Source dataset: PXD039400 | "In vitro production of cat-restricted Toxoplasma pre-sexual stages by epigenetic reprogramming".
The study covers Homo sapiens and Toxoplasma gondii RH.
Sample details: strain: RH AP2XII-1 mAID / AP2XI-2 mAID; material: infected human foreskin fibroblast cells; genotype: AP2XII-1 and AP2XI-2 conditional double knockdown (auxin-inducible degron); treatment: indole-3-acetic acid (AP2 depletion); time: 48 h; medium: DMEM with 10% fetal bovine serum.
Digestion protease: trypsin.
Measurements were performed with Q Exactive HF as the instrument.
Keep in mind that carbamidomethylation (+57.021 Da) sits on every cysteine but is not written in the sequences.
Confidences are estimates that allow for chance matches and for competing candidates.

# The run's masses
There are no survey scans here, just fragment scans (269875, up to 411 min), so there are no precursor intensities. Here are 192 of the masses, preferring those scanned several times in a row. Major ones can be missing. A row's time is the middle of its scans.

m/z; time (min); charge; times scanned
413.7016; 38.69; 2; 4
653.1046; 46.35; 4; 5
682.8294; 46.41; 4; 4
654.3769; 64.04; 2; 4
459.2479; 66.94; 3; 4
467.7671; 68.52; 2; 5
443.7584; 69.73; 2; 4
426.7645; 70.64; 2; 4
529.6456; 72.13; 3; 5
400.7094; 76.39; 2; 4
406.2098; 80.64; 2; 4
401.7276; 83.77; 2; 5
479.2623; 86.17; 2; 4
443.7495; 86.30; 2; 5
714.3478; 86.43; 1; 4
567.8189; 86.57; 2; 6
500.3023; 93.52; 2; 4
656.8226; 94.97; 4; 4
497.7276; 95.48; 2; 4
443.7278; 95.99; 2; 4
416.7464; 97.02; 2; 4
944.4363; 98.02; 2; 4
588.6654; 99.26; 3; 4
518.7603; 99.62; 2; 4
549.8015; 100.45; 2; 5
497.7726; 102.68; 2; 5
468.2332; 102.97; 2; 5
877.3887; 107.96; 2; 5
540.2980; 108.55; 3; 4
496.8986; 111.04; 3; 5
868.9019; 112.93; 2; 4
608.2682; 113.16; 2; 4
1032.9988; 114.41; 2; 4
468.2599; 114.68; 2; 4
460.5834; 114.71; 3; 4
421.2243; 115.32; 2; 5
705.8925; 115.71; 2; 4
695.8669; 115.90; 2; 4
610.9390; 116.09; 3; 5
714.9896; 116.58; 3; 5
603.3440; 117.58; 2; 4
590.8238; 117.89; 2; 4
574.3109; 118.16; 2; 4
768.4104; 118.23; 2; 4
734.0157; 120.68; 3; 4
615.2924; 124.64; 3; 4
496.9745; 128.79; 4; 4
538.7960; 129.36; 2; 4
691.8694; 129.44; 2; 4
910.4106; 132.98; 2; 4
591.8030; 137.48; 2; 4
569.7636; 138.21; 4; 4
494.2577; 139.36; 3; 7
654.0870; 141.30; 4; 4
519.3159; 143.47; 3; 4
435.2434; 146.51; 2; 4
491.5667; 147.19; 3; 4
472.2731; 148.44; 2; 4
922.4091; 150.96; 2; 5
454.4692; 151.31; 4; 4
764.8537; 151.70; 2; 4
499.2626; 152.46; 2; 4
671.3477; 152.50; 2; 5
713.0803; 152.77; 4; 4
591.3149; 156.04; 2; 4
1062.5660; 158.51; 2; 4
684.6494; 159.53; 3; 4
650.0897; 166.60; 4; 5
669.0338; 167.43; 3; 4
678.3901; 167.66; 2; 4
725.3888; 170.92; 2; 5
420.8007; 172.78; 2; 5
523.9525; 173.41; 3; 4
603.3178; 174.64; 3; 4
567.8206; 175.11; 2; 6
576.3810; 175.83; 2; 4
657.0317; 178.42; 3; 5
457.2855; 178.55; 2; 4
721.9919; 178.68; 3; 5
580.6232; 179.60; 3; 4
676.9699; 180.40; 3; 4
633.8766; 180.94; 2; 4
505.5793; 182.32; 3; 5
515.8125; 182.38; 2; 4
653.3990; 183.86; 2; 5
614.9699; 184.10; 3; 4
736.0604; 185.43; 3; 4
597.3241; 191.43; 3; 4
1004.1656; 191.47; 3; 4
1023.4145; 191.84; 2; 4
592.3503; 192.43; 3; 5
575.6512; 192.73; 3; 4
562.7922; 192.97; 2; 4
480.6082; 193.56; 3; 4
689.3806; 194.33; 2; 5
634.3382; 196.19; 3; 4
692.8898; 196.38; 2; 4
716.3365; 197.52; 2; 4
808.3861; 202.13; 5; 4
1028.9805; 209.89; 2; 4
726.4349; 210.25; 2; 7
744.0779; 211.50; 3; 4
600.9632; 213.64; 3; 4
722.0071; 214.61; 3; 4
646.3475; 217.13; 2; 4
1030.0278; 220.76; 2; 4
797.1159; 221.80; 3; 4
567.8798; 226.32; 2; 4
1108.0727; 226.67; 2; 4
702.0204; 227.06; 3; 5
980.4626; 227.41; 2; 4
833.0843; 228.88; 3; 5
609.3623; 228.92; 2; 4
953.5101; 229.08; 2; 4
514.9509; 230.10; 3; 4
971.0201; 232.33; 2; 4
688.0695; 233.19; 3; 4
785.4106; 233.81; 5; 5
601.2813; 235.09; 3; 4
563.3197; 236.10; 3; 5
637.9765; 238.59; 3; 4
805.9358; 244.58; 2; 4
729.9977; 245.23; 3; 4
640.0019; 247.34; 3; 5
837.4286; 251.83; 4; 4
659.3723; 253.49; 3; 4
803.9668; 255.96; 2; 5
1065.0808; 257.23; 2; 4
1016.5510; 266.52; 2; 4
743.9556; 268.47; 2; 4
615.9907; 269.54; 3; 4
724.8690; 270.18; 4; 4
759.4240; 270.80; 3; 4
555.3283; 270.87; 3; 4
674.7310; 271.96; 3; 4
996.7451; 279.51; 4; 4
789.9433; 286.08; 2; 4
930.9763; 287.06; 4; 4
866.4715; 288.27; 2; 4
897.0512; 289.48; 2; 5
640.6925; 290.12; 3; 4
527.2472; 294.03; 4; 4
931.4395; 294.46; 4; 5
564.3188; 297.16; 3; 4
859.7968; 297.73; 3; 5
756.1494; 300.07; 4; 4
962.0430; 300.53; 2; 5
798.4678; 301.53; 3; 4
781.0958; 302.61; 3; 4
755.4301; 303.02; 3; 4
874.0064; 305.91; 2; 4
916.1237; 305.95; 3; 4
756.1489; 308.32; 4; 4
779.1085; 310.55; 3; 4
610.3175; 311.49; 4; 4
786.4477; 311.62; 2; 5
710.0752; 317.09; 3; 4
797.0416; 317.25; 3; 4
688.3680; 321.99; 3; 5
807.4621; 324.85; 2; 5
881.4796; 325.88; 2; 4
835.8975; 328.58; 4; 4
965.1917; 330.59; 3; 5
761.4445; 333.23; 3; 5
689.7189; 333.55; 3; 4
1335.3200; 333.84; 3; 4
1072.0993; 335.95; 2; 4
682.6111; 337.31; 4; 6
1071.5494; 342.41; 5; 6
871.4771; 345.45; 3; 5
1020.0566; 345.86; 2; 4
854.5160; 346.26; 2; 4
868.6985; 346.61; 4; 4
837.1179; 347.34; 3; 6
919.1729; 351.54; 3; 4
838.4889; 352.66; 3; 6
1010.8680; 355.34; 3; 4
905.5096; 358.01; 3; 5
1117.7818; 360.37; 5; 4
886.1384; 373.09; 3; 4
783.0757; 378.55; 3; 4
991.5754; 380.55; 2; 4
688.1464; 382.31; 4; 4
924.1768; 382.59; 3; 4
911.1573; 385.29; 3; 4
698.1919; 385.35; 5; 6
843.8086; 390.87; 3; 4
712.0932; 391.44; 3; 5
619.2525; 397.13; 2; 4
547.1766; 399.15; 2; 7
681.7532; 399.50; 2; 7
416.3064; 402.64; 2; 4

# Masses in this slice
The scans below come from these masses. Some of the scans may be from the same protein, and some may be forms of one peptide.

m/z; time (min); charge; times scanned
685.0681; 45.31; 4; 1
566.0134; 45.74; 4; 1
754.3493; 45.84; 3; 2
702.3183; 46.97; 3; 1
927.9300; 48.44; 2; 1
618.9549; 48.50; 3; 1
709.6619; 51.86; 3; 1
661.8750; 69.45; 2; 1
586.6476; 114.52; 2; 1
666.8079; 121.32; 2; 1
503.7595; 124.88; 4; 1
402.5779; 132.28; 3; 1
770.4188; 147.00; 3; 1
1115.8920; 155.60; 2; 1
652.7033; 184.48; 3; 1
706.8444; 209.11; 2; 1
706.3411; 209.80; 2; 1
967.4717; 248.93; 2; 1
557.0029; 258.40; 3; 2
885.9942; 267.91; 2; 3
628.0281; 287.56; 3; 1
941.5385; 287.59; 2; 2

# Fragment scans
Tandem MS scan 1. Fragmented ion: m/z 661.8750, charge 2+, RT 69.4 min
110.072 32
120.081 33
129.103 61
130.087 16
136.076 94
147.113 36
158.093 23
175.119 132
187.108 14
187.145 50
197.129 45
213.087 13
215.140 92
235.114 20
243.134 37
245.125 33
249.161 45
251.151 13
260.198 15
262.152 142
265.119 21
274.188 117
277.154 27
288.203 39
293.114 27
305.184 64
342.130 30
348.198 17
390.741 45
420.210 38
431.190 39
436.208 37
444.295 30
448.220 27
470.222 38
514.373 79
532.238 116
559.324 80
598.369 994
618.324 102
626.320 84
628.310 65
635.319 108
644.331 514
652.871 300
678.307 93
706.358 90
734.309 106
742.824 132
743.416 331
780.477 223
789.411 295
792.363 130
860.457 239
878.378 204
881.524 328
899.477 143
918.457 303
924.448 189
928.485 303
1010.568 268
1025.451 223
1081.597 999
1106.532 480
Candidate: QLAETHELILR
P(correct): 99%
Peak annotations:
175.12  y1
288.20  y2
514.37  y4
780.48  y6
390.74  y6²⁺
881.52  y7
1010.57  y8
1081.60  y9
158.09  y1-NH3
792.36  b7-NH3
652.87  prec-H2O²⁺
110.07  imm H

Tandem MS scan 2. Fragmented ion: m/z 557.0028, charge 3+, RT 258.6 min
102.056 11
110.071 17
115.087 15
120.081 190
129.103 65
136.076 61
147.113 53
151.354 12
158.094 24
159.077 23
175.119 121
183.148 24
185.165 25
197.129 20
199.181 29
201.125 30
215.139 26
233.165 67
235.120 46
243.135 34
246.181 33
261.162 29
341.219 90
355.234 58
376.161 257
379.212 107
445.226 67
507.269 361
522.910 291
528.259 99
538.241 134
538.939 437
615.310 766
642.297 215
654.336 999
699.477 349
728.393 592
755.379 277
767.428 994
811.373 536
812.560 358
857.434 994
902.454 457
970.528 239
Candidate: TREVELELVQLIVK
P(correct): 90%
Peak annotations:
147.11  y1
246.18  y2
699.48  y6
812.56  y7
615.31  b5
728.39  b6
857.43  b7
970.53  b8
129.10  y1-H2O
341.22  internal-LVQ
355.23  internal-QLI
102.06  imm E

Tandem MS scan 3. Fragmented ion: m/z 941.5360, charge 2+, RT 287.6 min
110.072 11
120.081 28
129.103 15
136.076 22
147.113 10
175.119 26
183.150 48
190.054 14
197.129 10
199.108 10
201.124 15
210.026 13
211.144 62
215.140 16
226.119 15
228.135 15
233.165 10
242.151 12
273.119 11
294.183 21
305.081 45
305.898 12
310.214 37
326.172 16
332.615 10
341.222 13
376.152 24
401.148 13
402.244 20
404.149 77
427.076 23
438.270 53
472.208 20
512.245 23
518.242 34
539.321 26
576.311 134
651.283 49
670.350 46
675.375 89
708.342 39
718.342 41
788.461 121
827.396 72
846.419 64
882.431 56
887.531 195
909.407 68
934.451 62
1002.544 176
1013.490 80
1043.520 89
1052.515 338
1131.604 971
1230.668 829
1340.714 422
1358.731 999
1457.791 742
Candidate: ITPIVQVEDVLVSSGGIR
P(correct): 99%
Peak annotations:
175.12  y1
402.24  y4
576.31  y6
675.38  y7
788.46  y8
887.53  y9
1002.54  y10
1131.60  y11
1230.67  y12
1358.73  y13
1457.79  y14
215.14  b2
1340.71  y13-H2O
197.13  b2-H2O
294.18  b3-H2O
183.15  internal-PI-CO
199.11  internal-TP
211.14  internal-PI
228.14  internal-VQ
310.21  internal-PIV
438.27  internal-PIVQ

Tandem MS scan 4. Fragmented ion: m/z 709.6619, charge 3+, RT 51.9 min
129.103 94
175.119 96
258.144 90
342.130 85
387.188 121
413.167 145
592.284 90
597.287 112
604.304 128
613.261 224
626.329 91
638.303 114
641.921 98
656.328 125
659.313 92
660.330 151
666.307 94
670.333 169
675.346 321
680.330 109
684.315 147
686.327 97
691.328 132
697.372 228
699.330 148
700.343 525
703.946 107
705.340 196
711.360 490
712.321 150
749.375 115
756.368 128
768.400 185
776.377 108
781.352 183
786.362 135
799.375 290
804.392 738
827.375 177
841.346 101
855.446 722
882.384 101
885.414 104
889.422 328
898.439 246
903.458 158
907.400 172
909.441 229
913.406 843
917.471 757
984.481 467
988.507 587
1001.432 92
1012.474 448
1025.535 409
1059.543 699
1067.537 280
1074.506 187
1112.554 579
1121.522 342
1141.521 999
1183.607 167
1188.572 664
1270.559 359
Candidate: QENEDEAQASGLSAASQHVR
P(correct): 90%
Peak annotations:
175.12  y1
626.33  y5
697.37  y6
768.40  y7
855.45  y8
1025.54  y10
1112.55  y11
1183.61  y12
656.33  y13²⁺
756.37  y15²⁺
680.33  y6-NH3

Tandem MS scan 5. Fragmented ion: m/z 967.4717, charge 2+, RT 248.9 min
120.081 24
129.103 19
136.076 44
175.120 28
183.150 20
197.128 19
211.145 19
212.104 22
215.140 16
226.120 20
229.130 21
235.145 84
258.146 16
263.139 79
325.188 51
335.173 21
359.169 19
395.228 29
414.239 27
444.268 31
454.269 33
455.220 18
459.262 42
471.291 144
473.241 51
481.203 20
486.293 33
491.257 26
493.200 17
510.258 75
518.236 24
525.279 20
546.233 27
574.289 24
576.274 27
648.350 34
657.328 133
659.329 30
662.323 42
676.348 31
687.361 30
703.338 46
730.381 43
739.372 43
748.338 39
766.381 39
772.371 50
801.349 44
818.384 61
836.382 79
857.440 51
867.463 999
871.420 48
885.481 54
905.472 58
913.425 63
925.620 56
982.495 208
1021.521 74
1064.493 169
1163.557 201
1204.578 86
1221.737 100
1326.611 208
Candidate: YVLTMSQEDPLFDFTK
P(correct): 90%
Peak annotations:
395.23  y3
510.26  y4
657.33  y5
867.46  y7
982.50  y8
1326.61  y11
263.14  b2
129.10  y1-H2O
459.26  b4-H2O
235.15  a2
183.15  internal-PL-CO
197.13  internal-LT-H2O
211.15  internal-PL
215.14  internal-LT
473.24  internal-DPLF
120.08  imm F
136.08  imm Y

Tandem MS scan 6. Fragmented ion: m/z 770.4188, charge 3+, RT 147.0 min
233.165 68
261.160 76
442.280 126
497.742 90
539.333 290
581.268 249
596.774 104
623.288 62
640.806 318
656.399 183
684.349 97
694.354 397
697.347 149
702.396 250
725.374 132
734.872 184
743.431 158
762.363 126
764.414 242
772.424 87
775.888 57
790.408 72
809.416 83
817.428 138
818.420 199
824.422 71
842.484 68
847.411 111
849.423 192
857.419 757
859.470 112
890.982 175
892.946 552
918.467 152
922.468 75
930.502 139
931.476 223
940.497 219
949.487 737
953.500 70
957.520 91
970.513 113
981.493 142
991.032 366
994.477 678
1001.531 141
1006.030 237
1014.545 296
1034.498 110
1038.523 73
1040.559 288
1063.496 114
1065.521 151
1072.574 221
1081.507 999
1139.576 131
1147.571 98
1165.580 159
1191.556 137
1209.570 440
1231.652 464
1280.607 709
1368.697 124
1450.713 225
Candidate: QTVTVDRPTPSLGDVSPELLGK
P(correct): 90%
Peak annotations:
656.40  y6
743.43  y7
842.48  y8
957.52  y9
1014.55  y10
890.98  y17²⁺
940.50  y18²⁺
991.03  y19²⁺
1040.56  y20²⁺
981.49  b9-NH3
1165.58  b11-NH3
1450.71  b14-NH3
725.37  b14-H2O²⁺
818.42  b16-H2O²⁺
931.48  b18-H2O²⁺
764.41  prec-H2O³⁺

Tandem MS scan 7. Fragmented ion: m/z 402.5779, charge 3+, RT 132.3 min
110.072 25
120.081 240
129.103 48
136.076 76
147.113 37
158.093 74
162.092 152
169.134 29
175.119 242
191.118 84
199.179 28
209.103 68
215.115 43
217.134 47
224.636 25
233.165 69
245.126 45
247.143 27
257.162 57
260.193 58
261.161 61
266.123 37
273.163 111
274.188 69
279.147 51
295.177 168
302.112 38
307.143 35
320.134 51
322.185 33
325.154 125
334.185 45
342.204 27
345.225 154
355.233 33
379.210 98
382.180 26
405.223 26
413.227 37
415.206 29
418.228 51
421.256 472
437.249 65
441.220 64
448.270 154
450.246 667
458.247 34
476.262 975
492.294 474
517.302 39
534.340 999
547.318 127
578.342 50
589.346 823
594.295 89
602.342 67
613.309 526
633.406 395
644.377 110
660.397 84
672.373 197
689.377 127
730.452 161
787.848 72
Candidate: AHGPLPVIFVR
P(correct): 99%
Peak annotations:
175.12  y1
274.19  y2
421.26  y3
534.34  y4
633.41  y5
209.10  b2
266.12  b3
476.26  b5
158.09  y1-NH3
257.16  y2-NH3
458.25  b5-H2O
448.27  a5
233.17  internal-IF-CO
247.14  internal-FV
261.16  internal-IF
405.22  internal-HGPL
110.07  imm H
120.08  imm F

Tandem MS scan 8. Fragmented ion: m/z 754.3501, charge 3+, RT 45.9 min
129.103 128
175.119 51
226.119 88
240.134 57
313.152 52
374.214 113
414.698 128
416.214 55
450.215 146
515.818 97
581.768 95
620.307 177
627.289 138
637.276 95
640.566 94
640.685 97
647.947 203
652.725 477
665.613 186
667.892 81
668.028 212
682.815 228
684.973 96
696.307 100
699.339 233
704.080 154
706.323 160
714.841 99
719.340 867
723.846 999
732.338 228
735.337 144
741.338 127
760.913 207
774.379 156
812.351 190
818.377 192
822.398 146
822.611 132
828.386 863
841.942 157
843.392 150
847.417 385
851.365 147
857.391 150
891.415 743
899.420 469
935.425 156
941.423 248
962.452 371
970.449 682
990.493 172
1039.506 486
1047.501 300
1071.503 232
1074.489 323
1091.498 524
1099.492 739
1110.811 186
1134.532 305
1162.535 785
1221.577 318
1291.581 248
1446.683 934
Candidate: RVEGEGAEAAEAEDKTEDQAR
P(correct): 99%
Peak annotations:
175.12  y1
374.21  y3
719.34  y6
847.42  y7
962.45  y8
1091.50  y9
1162.54  y10
581.77  y10²⁺
1291.58  y11
699.34  b7
828.39  b8
414.70  b8²⁺
899.42  b9
450.22  b9²⁺
970.45  b10
1099.49  b11
1074.49  y9-NH3
637.28  y11-H2O²⁺
935.43  b18-H2O²⁺
1071.50  a11

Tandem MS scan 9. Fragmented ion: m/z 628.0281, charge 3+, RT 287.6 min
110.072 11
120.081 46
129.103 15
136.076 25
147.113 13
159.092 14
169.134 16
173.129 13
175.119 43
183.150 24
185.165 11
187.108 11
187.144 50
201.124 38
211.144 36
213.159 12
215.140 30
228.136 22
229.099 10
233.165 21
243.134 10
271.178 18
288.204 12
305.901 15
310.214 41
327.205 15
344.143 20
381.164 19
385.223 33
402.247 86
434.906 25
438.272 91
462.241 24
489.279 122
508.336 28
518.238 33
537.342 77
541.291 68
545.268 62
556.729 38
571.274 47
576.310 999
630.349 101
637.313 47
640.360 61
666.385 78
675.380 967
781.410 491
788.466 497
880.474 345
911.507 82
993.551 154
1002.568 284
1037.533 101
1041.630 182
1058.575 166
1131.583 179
The same neutral mass as scan 3, at another charge and at about the same time. Shared peaks include scan 3's b2, y1, y4, y6, y7 and y8.
Candidate: ITPIVQVEDVLVSSGGIR
P(correct): 99%
Peak annotations:
175.12  y1
288.20  y2
402.25  y4
489.28  y5
576.31  y6
675.38  y7
788.47  y8
1002.57  y10
215.14  b2
271.18  y2-NH3
385.22  y4-NH3
187.14  a2
183.15  internal-PI-CO
185.17  internal-IV-CO
187.11  internal-VS
211.14  internal-PI
213.16  internal-IV
228.14  internal-VQ
310.21  internal-PIV
327.21  internal-VQV
438.27  internal-PIVQ
537.34  internal-PIVQV
666.39  internal-PIVQVE

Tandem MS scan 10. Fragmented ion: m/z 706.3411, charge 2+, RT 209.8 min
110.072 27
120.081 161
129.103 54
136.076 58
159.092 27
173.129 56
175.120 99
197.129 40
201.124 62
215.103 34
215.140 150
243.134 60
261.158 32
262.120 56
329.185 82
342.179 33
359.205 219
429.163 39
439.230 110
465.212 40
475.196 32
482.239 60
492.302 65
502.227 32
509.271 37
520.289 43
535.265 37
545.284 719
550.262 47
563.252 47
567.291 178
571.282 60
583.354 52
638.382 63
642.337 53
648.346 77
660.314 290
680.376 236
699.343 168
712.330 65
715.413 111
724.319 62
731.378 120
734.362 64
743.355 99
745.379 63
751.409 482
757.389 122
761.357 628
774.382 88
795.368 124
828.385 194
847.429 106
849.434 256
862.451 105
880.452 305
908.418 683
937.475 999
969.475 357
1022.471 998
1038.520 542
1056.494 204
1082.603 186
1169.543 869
Candidate: ELFNFTDWPSR
P(correct): 99%
Peak annotations:
175.12  y1
359.21  y3
545.28  y4
660.31  y5
761.36  y6
908.42  y7
1022.47  y8
1169.54  y9
243.13  b2
342.18  y3-NH3
743.36  y6-H2O
734.36  b6-H2O
215.14  a2
261.16  internal-LF
262.12  internal-FN
120.08  imm F
159.09  imm W

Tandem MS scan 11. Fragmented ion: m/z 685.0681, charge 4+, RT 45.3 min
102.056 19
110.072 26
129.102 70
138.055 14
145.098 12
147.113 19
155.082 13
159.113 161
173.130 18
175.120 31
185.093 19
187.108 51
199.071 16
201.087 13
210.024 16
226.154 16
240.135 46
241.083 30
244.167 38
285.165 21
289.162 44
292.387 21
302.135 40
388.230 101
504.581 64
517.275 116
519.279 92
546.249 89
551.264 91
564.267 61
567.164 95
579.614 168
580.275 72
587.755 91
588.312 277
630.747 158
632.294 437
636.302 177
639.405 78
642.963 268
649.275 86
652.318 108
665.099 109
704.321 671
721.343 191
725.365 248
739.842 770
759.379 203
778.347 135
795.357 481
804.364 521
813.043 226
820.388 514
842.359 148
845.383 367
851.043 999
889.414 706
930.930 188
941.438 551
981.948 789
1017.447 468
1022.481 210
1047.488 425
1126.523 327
Candidate: SVDSEKEGQGLEAGSHGQSEHAEVGGR
P(correct): 99%
Peak annotations:
175.12  y1
289.16  y3
388.23  y4
517.28  y5
588.31  y6
725.37  y7
941.44  y9
1126.52  y11
632.29  y12²⁺
704.32  y14²⁺
739.84  y15²⁺
804.36  y16²⁺
889.41  y18²⁺
981.95  y20²⁺
851.04  y25³⁺
187.11  b2
302.14  b3
1017.45  b10
795.36  y16-H2O²⁺
159.11  a2
201.09  internal-EA
102.06  imm E
110.07  imm H

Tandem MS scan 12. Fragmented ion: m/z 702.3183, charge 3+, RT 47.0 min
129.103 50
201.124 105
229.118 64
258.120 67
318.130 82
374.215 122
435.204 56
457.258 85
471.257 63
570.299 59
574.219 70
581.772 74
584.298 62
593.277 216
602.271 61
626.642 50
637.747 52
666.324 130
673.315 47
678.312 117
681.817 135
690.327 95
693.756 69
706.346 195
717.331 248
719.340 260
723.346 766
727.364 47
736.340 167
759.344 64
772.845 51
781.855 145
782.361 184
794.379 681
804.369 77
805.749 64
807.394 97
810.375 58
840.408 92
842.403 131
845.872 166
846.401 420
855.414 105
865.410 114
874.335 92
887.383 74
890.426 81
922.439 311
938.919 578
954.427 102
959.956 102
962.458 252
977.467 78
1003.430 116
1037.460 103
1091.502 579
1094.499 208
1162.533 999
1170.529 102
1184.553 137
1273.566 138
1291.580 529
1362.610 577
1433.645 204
Relative to scan 8, the neutral mass is about 156.10 Da lighter. The peaks in common include scan 8's y3, y6, y8, y9, y10, y10²⁺ and y11.
Candidate: VEGEGAEAAEAEDKTEDQAR
P(correct): 99%
Peak annotations:
374.22  y3
719.34  y6
962.46  y8
1091.50  y9
1162.53  y10
581.77  y10²⁺
1291.58  y11
1362.61  y12
681.82  y12²⁺
1433.65  y13
717.33  y13²⁺
781.86  y14²⁺
845.87  y16²⁺
938.92  y18²⁺
1003.43  y19²⁺
229.12  b2
1273.57  y11-H2O
772.85  y14-H2O²⁺
201.12  a2
782.36  y14²⁺+i

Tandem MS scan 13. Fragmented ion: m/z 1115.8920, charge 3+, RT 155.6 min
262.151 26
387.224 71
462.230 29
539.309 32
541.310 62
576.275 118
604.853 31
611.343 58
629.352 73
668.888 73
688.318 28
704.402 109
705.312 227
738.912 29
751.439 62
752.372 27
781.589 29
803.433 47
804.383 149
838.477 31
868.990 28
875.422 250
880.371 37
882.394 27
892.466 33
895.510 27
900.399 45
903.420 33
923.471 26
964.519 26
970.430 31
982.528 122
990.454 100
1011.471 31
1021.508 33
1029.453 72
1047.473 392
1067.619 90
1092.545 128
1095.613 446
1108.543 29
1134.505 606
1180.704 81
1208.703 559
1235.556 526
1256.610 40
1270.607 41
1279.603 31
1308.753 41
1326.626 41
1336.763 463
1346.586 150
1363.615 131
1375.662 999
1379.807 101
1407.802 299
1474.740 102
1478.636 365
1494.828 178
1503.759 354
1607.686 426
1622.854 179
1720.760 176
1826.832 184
Candidate: AALERPLSGSLLQASQLEDQTSGDAVENAESR with an M+3 precursor
P(correct): 98%
Peak annotations:
262.15  y2
462.23  y4
576.28  y5
705.31  y6
804.38  y7
875.42  y8
990.45  y9
1047.47  y10
1134.51  y11
1235.56  y12
1363.62  y13
1478.64  y14
1607.69  y15
1720.76  y16
541.31  b5
751.44  b7
838.48  b8
895.51  b9
982.53  b10
1095.61  b11
1208.70  b12
604.85  b12²⁺
1336.76  b13
668.89  b13²⁺
1407.80  b14
704.40  b14²⁺
1494.83  b15
1029.45  y10-H2O
1346.59  y13-NH3
964.52  b10-H2O
539.31  b11-H2O²⁺
738.91  b15-H2O²⁺
803.43  b16-NH3²⁺
1375.66  b27-NH3²⁺
1067.62  a11
1180.70  a12
1379.81  a14

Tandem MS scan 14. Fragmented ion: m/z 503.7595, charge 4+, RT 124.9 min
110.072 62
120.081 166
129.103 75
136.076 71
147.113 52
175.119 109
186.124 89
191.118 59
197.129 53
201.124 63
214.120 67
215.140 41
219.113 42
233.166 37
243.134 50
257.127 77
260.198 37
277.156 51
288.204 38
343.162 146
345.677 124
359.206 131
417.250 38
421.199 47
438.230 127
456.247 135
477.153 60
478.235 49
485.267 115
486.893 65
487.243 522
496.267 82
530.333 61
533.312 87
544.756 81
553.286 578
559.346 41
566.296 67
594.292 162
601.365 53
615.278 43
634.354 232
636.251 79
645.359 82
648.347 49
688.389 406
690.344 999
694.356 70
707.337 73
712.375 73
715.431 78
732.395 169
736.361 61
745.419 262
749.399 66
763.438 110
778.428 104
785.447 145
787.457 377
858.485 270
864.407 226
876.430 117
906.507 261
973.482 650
Candidate: NVEIQQIVDPWHGHPSR
P(correct): 99%
Peak annotations:
175.12  y1
359.21  y3
496.27  y4
553.29  y5
690.34  y6
345.68  y6²⁺
876.43  y7
973.48  y8
487.24  y8²⁺
544.76  y9²⁺
594.29  y10²⁺
214.12  b2
343.16  b3
456.25  b4
712.38  b6
478.24  y8-H2O²⁺
438.23  b4-H2O
566.30  b5-H2O
694.36  b6-H2O
906.51  b8-H2O
186.12  a2
215.14  internal-EI-CO
243.13  internal-EI
257.13  internal-QQ
421.20  internal-PWH
615.28  internal-PWHGH
110.07  imm H

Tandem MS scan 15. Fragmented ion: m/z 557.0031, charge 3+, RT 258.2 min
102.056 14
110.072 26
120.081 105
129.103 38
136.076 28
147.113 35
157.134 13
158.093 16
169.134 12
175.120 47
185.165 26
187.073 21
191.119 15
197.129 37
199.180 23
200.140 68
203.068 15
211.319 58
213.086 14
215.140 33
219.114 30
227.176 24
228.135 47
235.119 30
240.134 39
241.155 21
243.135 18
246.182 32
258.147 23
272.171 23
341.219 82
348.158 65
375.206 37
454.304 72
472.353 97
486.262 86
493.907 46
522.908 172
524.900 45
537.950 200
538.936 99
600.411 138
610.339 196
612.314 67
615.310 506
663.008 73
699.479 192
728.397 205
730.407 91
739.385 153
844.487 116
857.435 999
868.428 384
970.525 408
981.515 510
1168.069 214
The same precursor as scan 2 and at about the same time. Recurring here: that scan's b5, b6, b7, b8, y1, y2 and y6.
Candidate: TREVELELVQLIVK
P(correct): 99%
Peak annotations:
147.11  y1
246.18  y2
472.35  y4
600.41  y5
699.48  y6
486.26  b4
615.31  b5
728.40  b6
857.44  b7
970.53  b8
129.10  y1-H2O
199.18  internal-LI-CO
200.14  internal-VQ-CO
215.14  internal-EL-CO
227.18  internal-LI
228.14  internal-VQ
243.14  internal-EL
341.22  internal-LVQ
454.30  internal-LVQL
102.06  imm E

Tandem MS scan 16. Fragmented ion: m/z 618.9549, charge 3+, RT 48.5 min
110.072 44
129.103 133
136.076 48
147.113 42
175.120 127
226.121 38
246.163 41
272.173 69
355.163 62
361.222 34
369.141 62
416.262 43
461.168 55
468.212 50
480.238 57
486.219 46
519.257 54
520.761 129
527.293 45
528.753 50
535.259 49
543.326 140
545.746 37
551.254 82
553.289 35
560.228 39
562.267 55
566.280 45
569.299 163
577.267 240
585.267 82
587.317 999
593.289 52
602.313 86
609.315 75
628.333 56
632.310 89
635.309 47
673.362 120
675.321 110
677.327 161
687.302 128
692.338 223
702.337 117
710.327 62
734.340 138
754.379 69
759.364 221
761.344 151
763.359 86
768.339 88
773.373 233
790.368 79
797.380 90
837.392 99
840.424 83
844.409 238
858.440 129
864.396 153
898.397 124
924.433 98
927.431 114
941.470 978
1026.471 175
Candidate: EAGEVDNAQPAADPEVSR
P(correct): 99%
Peak annotations:
175.12  y1
361.22  y3
587.32  y5
702.34  y6
773.37  y7
844.41  y8
941.47  y9
535.26  y10²⁺
486.22  b5
569.30  y5-H2O
924.43  y9-NH3
562.27  y11-NH3²⁺
790.37  y15-H2O²⁺
369.14  b4-H2O
468.21  b5-H2O
226.12  internal-QP
355.16  internal-PAAD

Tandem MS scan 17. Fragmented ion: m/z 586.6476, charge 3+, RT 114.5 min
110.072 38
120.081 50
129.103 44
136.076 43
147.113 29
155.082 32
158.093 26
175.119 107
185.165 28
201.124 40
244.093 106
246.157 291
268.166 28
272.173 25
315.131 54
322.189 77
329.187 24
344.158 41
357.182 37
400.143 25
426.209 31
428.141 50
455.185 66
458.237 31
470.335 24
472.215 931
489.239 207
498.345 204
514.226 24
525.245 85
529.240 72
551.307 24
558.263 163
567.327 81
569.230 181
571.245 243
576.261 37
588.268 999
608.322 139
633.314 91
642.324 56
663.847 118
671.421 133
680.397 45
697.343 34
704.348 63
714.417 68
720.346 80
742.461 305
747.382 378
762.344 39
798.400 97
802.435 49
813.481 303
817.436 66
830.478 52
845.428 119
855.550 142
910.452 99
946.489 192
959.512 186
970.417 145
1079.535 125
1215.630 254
Candidate: GPLFQPATHEYVSALK
P(correct): 90%
Peak annotations:
147.11  y1
680.40  y6
946.49  y8
1215.63  y11
608.32  y11²⁺
802.44  y14²⁺
155.08  b2
268.17  b3
129.10  y1-H2O
201.12  y4-NH3²⁺
663.85  y12-NH3²⁺
110.07  imm H
120.08  imm F
136.08  imm Y

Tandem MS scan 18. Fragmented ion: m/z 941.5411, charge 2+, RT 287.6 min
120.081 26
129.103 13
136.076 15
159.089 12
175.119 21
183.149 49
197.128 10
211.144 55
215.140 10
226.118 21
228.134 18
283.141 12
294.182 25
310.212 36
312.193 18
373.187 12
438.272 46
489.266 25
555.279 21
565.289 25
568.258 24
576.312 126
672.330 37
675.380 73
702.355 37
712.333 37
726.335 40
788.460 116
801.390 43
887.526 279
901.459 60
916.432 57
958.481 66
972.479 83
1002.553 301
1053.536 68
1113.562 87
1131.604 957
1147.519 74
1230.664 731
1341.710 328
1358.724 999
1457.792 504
Same neutral mass as scan 9, in a different charge state and at about the same time. Shared peaks include scan 9's b2, y1, y6, y7, y8 and y10.
Candidate: ITPIVQVEDVLVSSGGIR
P(correct): 99%
Peak annotations:
175.12  y1
576.31  y6
675.38  y7
788.46  y8
887.53  y9
1002.55  y10
1131.60  y11
1230.66  y12
1358.72  y13
1457.79  y14
215.14  b2
312.19  b3
1341.71  y13-NH3
197.13  b2-H2O
294.18  b3-H2O
183.15  internal-PI-CO
211.14  internal-PI
228.13  internal-VQ
310.21  internal-PIV
438.27  internal-PIVQ

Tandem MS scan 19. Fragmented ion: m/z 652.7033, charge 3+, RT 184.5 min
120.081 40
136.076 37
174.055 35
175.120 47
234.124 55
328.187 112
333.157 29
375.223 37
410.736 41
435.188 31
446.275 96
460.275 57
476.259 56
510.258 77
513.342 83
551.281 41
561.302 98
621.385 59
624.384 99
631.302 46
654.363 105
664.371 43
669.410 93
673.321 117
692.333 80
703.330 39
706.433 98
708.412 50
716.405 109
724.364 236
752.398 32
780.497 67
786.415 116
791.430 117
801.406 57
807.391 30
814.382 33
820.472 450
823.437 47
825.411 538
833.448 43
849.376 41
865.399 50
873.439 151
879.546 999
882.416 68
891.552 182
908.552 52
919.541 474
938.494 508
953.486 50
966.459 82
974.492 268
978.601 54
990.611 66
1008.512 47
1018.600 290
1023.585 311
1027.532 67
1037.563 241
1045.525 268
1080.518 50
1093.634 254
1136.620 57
Candidate: SRPTPIPAVVLTYDVTAR
P(correct): 99%
Peak annotations:
175.12  y1
446.28  y4
561.30  y5
724.36  y6
825.41  y7
938.49  y8
1037.56  y9
1136.62  y10
375.22  b7²⁺
820.47  b8
410.74  b8²⁺
919.54  b9
460.28  b9²⁺
1018.60  b10
807.39  y7-H2O
990.61  a10
136.08  imm Y
Looks chimeric with: IVDVPIGPGLLGR (2+, m/z 653.40): b3 328.19, y7 669.41, y9 879.55, y11 1093.63

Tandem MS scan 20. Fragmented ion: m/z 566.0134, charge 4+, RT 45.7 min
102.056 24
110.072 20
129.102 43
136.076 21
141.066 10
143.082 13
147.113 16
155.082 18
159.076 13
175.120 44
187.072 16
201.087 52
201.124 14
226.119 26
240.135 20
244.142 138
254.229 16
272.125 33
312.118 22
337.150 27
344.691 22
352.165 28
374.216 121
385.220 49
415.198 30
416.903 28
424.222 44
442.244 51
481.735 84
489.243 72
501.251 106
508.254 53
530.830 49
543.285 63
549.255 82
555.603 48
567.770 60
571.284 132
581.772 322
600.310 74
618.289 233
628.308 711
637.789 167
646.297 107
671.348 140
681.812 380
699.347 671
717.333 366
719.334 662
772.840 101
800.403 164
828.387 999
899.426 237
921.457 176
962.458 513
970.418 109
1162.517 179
Same neutral mass as scan 8, in a different charge state and at about the same time. The peaks in common include that scan's b7, b8, b9, y1, y3, y6, y8 and y10²⁺.
Candidate: RVEGEGAEAAEAEDKTEDQAR
P(correct): 99%
Peak annotations:
175.12  y1
374.22  y3
489.24  y4
618.29  y5
719.33  y6
424.22  y7²⁺
962.46  y8
481.74  y8²⁺
581.77  y10²⁺
646.30  y11²⁺
681.81  y12²⁺
717.33  y13²⁺
385.22  b3
442.24  b4
571.28  b5
628.31  b6
699.35  b7
828.39  b8
899.43  b9
637.79  y11-NH3²⁺
772.84  y14-H2O²⁺
600.31  a6
671.35  a7
143.08  internal-AA
159.08  internal-EG-CO
187.07  internal-EG
201.09  internal-AE
272.13  internal-AEA
102.06  imm E

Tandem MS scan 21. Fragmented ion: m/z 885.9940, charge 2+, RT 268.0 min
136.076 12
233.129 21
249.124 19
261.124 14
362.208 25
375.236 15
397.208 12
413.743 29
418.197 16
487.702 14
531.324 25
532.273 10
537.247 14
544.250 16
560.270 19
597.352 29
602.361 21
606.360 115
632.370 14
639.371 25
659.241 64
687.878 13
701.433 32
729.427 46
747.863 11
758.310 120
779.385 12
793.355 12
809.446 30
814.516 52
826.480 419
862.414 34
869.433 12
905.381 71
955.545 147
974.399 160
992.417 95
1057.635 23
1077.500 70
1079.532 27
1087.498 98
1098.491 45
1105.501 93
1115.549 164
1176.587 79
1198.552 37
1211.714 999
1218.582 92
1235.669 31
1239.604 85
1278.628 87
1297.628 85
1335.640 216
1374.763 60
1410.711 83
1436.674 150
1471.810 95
Candidate: LGEPYPGTAALVNLLSR
P(correct): 99%
Peak annotations:
375.24  y3
602.36  y5
701.43  y6
814.52  y7
1057.64  y10
1211.71  y12
606.36  y12²⁺
1374.76  y13
687.88  y13²⁺
1471.81  y14
397.21  b4
560.27  b5
597.35  y12-H2O²⁺
532.27  a5
136.08  imm Y
Looks chimeric with: HGGEDYVFSLLTGYCEPPTGVSLR (3+, m/z 885.43): y5 531.32, y6 632.37, b6 659.24, y7 729.43, b7 758.31, y8 826.48, b8 905.38, b9 992.42, b10 1105.50, y10 1115.55, b11 1218.58, y12 1335.64, y13 1436.67

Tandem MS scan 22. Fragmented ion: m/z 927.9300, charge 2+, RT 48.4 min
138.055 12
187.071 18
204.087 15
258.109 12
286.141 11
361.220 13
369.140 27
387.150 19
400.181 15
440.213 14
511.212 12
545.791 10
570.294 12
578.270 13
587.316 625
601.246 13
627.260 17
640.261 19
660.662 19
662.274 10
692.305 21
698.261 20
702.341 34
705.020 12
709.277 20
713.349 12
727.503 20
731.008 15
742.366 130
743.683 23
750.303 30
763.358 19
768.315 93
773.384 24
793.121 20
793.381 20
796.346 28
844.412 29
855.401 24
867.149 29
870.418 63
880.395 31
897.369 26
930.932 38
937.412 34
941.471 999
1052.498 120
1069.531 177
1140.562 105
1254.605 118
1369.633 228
Same neutral mass as scan 16, in a different charge state and at about the same time. Shared peaks include scan 16's y3, y5, y6, y7, y8 and y9.
Candidate: EAGEVDNAQPAADPEVSR
P(correct): 99%
Peak annotations:
361.22  y3
587.32  y5
702.34  y6
773.38  y7
844.41  y8
941.47  y9
1069.53  y10
1140.56  y11
1254.61  y12
1369.63  y13
258.11  b3
387.15  b4
601.25  b6
570.29  y5-NH3
1052.50  y10-NH3
369.14  b4-H2O
698.26  b7-NH3
768.32  b8-H2O
897.37  b9-NH3
187.07  internal-GE
286.14  internal-GEV
400.18  internal-VDNA

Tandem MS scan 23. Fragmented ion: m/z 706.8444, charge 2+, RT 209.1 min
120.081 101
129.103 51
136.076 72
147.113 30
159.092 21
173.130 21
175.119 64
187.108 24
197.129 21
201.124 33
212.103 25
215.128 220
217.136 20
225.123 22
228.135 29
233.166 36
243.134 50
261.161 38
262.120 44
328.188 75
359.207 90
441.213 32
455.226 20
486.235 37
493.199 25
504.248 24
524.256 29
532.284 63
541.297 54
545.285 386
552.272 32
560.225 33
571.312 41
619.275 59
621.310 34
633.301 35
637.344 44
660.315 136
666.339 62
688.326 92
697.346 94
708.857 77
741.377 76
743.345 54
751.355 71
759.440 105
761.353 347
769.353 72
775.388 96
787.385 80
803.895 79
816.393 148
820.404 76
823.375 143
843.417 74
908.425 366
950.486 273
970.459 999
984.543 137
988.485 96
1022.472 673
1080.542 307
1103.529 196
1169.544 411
Candidate: ELFNFTDWPSR with an M+1 precursor
P(correct): 99%
Peak annotations:
175.12  y1
359.21  y3
545.29  y4
660.32  y5
761.35  y6
908.43  y7
1022.47  y8
1169.54  y9
243.13  b2
504.25  b4
743.35  y6-H2O
225.12  b2-H2O
486.24  b4-H2O
633.30  b5-H2O
120.08  imm F
159.09  imm W

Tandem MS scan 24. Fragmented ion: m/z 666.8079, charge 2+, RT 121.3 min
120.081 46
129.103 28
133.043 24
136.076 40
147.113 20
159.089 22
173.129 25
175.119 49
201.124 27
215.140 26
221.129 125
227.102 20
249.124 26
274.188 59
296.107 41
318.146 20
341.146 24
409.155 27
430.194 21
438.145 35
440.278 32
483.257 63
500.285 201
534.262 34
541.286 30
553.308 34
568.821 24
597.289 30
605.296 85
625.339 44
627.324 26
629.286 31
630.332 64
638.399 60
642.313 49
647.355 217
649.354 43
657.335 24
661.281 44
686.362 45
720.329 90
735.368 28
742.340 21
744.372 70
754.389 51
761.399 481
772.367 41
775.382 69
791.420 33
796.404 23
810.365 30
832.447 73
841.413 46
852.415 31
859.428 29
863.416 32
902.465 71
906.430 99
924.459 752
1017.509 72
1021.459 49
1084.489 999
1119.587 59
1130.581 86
Candidate: TFCYNFPEVR
P(correct): 99%
Peak annotations:
175.12  y1
274.19  y2
500.29  y4
647.36  y5
761.40  y6
924.46  y7
1084.49  y8
249.12  b2
409.16  b3
483.26  y4-NH3
630.33  y5-NH3
744.37  y6-NH3
221.13  a2
227.10  internal-PE
438.15  internal-CYN
120.08  imm F
133.04  imm C(cam)
136.08  imm Y

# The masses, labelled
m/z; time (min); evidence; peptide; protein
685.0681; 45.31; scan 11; SVDSEKEGQGLEAGSHGQSEHAEVGGR; Transmembrane protein (A0A125YV98)
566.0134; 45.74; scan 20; RVEGEGAEAAEAEDKTEDQAR; Transmembrane protein (A0A125YV98)
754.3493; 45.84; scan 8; RVEGEGAEAAEAEDKTEDQAR; Transmembrane protein (A0A125YV98)
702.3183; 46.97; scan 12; VEGEGAEAAEAEDKTEDQAR; Transmembrane protein (A0A125YV98)
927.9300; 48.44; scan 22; EAGEVDNAQPAADPEVSR; Transmembrane protein (A0A125YV98)
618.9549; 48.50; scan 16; EAGEVDNAQPAADPEVSR; Transmembrane protein (A0A125YV98)
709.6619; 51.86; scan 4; QENEDEAQASGLSAASQHVR; Transmembrane protein (A0A125YV98)
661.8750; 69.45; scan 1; QLAETHELILR; Transmembrane protein (A0A125YV98)
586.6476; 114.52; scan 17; GPLFQPATHEYVSALK; Transmembrane protein (A0A125YV98)
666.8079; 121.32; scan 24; TFCYNFPEVR; Transmembrane protein (A0A125YV98)
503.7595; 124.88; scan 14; NVEIQQIVDPWHGHPSR; Transmembrane protein (A0A125YV98)
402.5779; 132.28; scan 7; AHGPLPVIFVR; Transmembrane protein (A0A125YV98)
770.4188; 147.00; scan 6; QTVTVDRPTPSLGDVSPELLGK; Transmembrane protein (A0A125YV98)
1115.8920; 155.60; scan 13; AALERPLSGSLLQASQLEDQTSGDAVENAESR with an M+3 precursor; Transmembrane protein (A0A125YV98)
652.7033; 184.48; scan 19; SRPTPIPAVVLTYDVTAR; Transmembrane protein (A0A125YV98)
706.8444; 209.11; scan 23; ELFNFTDWPSR with an M+1 precursor; Transmembrane protein (A0A125YV98)
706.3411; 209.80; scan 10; ELFNFTDWPSR; Transmembrane protein (A0A125YV98)
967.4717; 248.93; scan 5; YVLTMSQEDPLFDFTK; Transmembrane protein (A0A125YV98)
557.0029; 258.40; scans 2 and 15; TREVELELVQLIVK; Transmembrane protein (A0A125YV98)
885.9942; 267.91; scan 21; LGEPYPGTAALVNLLSR; Transmembrane protein (A0A125YV98)
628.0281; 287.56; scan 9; ITPIVQVEDVLVSSGGIR; Transmembrane protein (A0A125YV98)
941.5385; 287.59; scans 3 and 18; ITPIVQVEDVLVSSGGIR; Transmembrane protein (A0A125YV98)

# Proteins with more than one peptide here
- Scans 1, 2, 3, 4, 5, 6, 7, 8, 9, 10, 11, 12, 13, 14, 15, 16, 17, 18, 19, 20, 21, 22, 23 and 24: 18 peptides of Transmembrane protein (TGVEG_219810, A0A125YV98, Toxoplasma gondii). These scans cover residues 97-114, 137-154, 169-185, 236-256, 263-276, 395-434, 456-466, 469-485, 570-585, 605-615, 631-656, 679-689, 692-711, 738-769 and 783-809 of its 966 residues.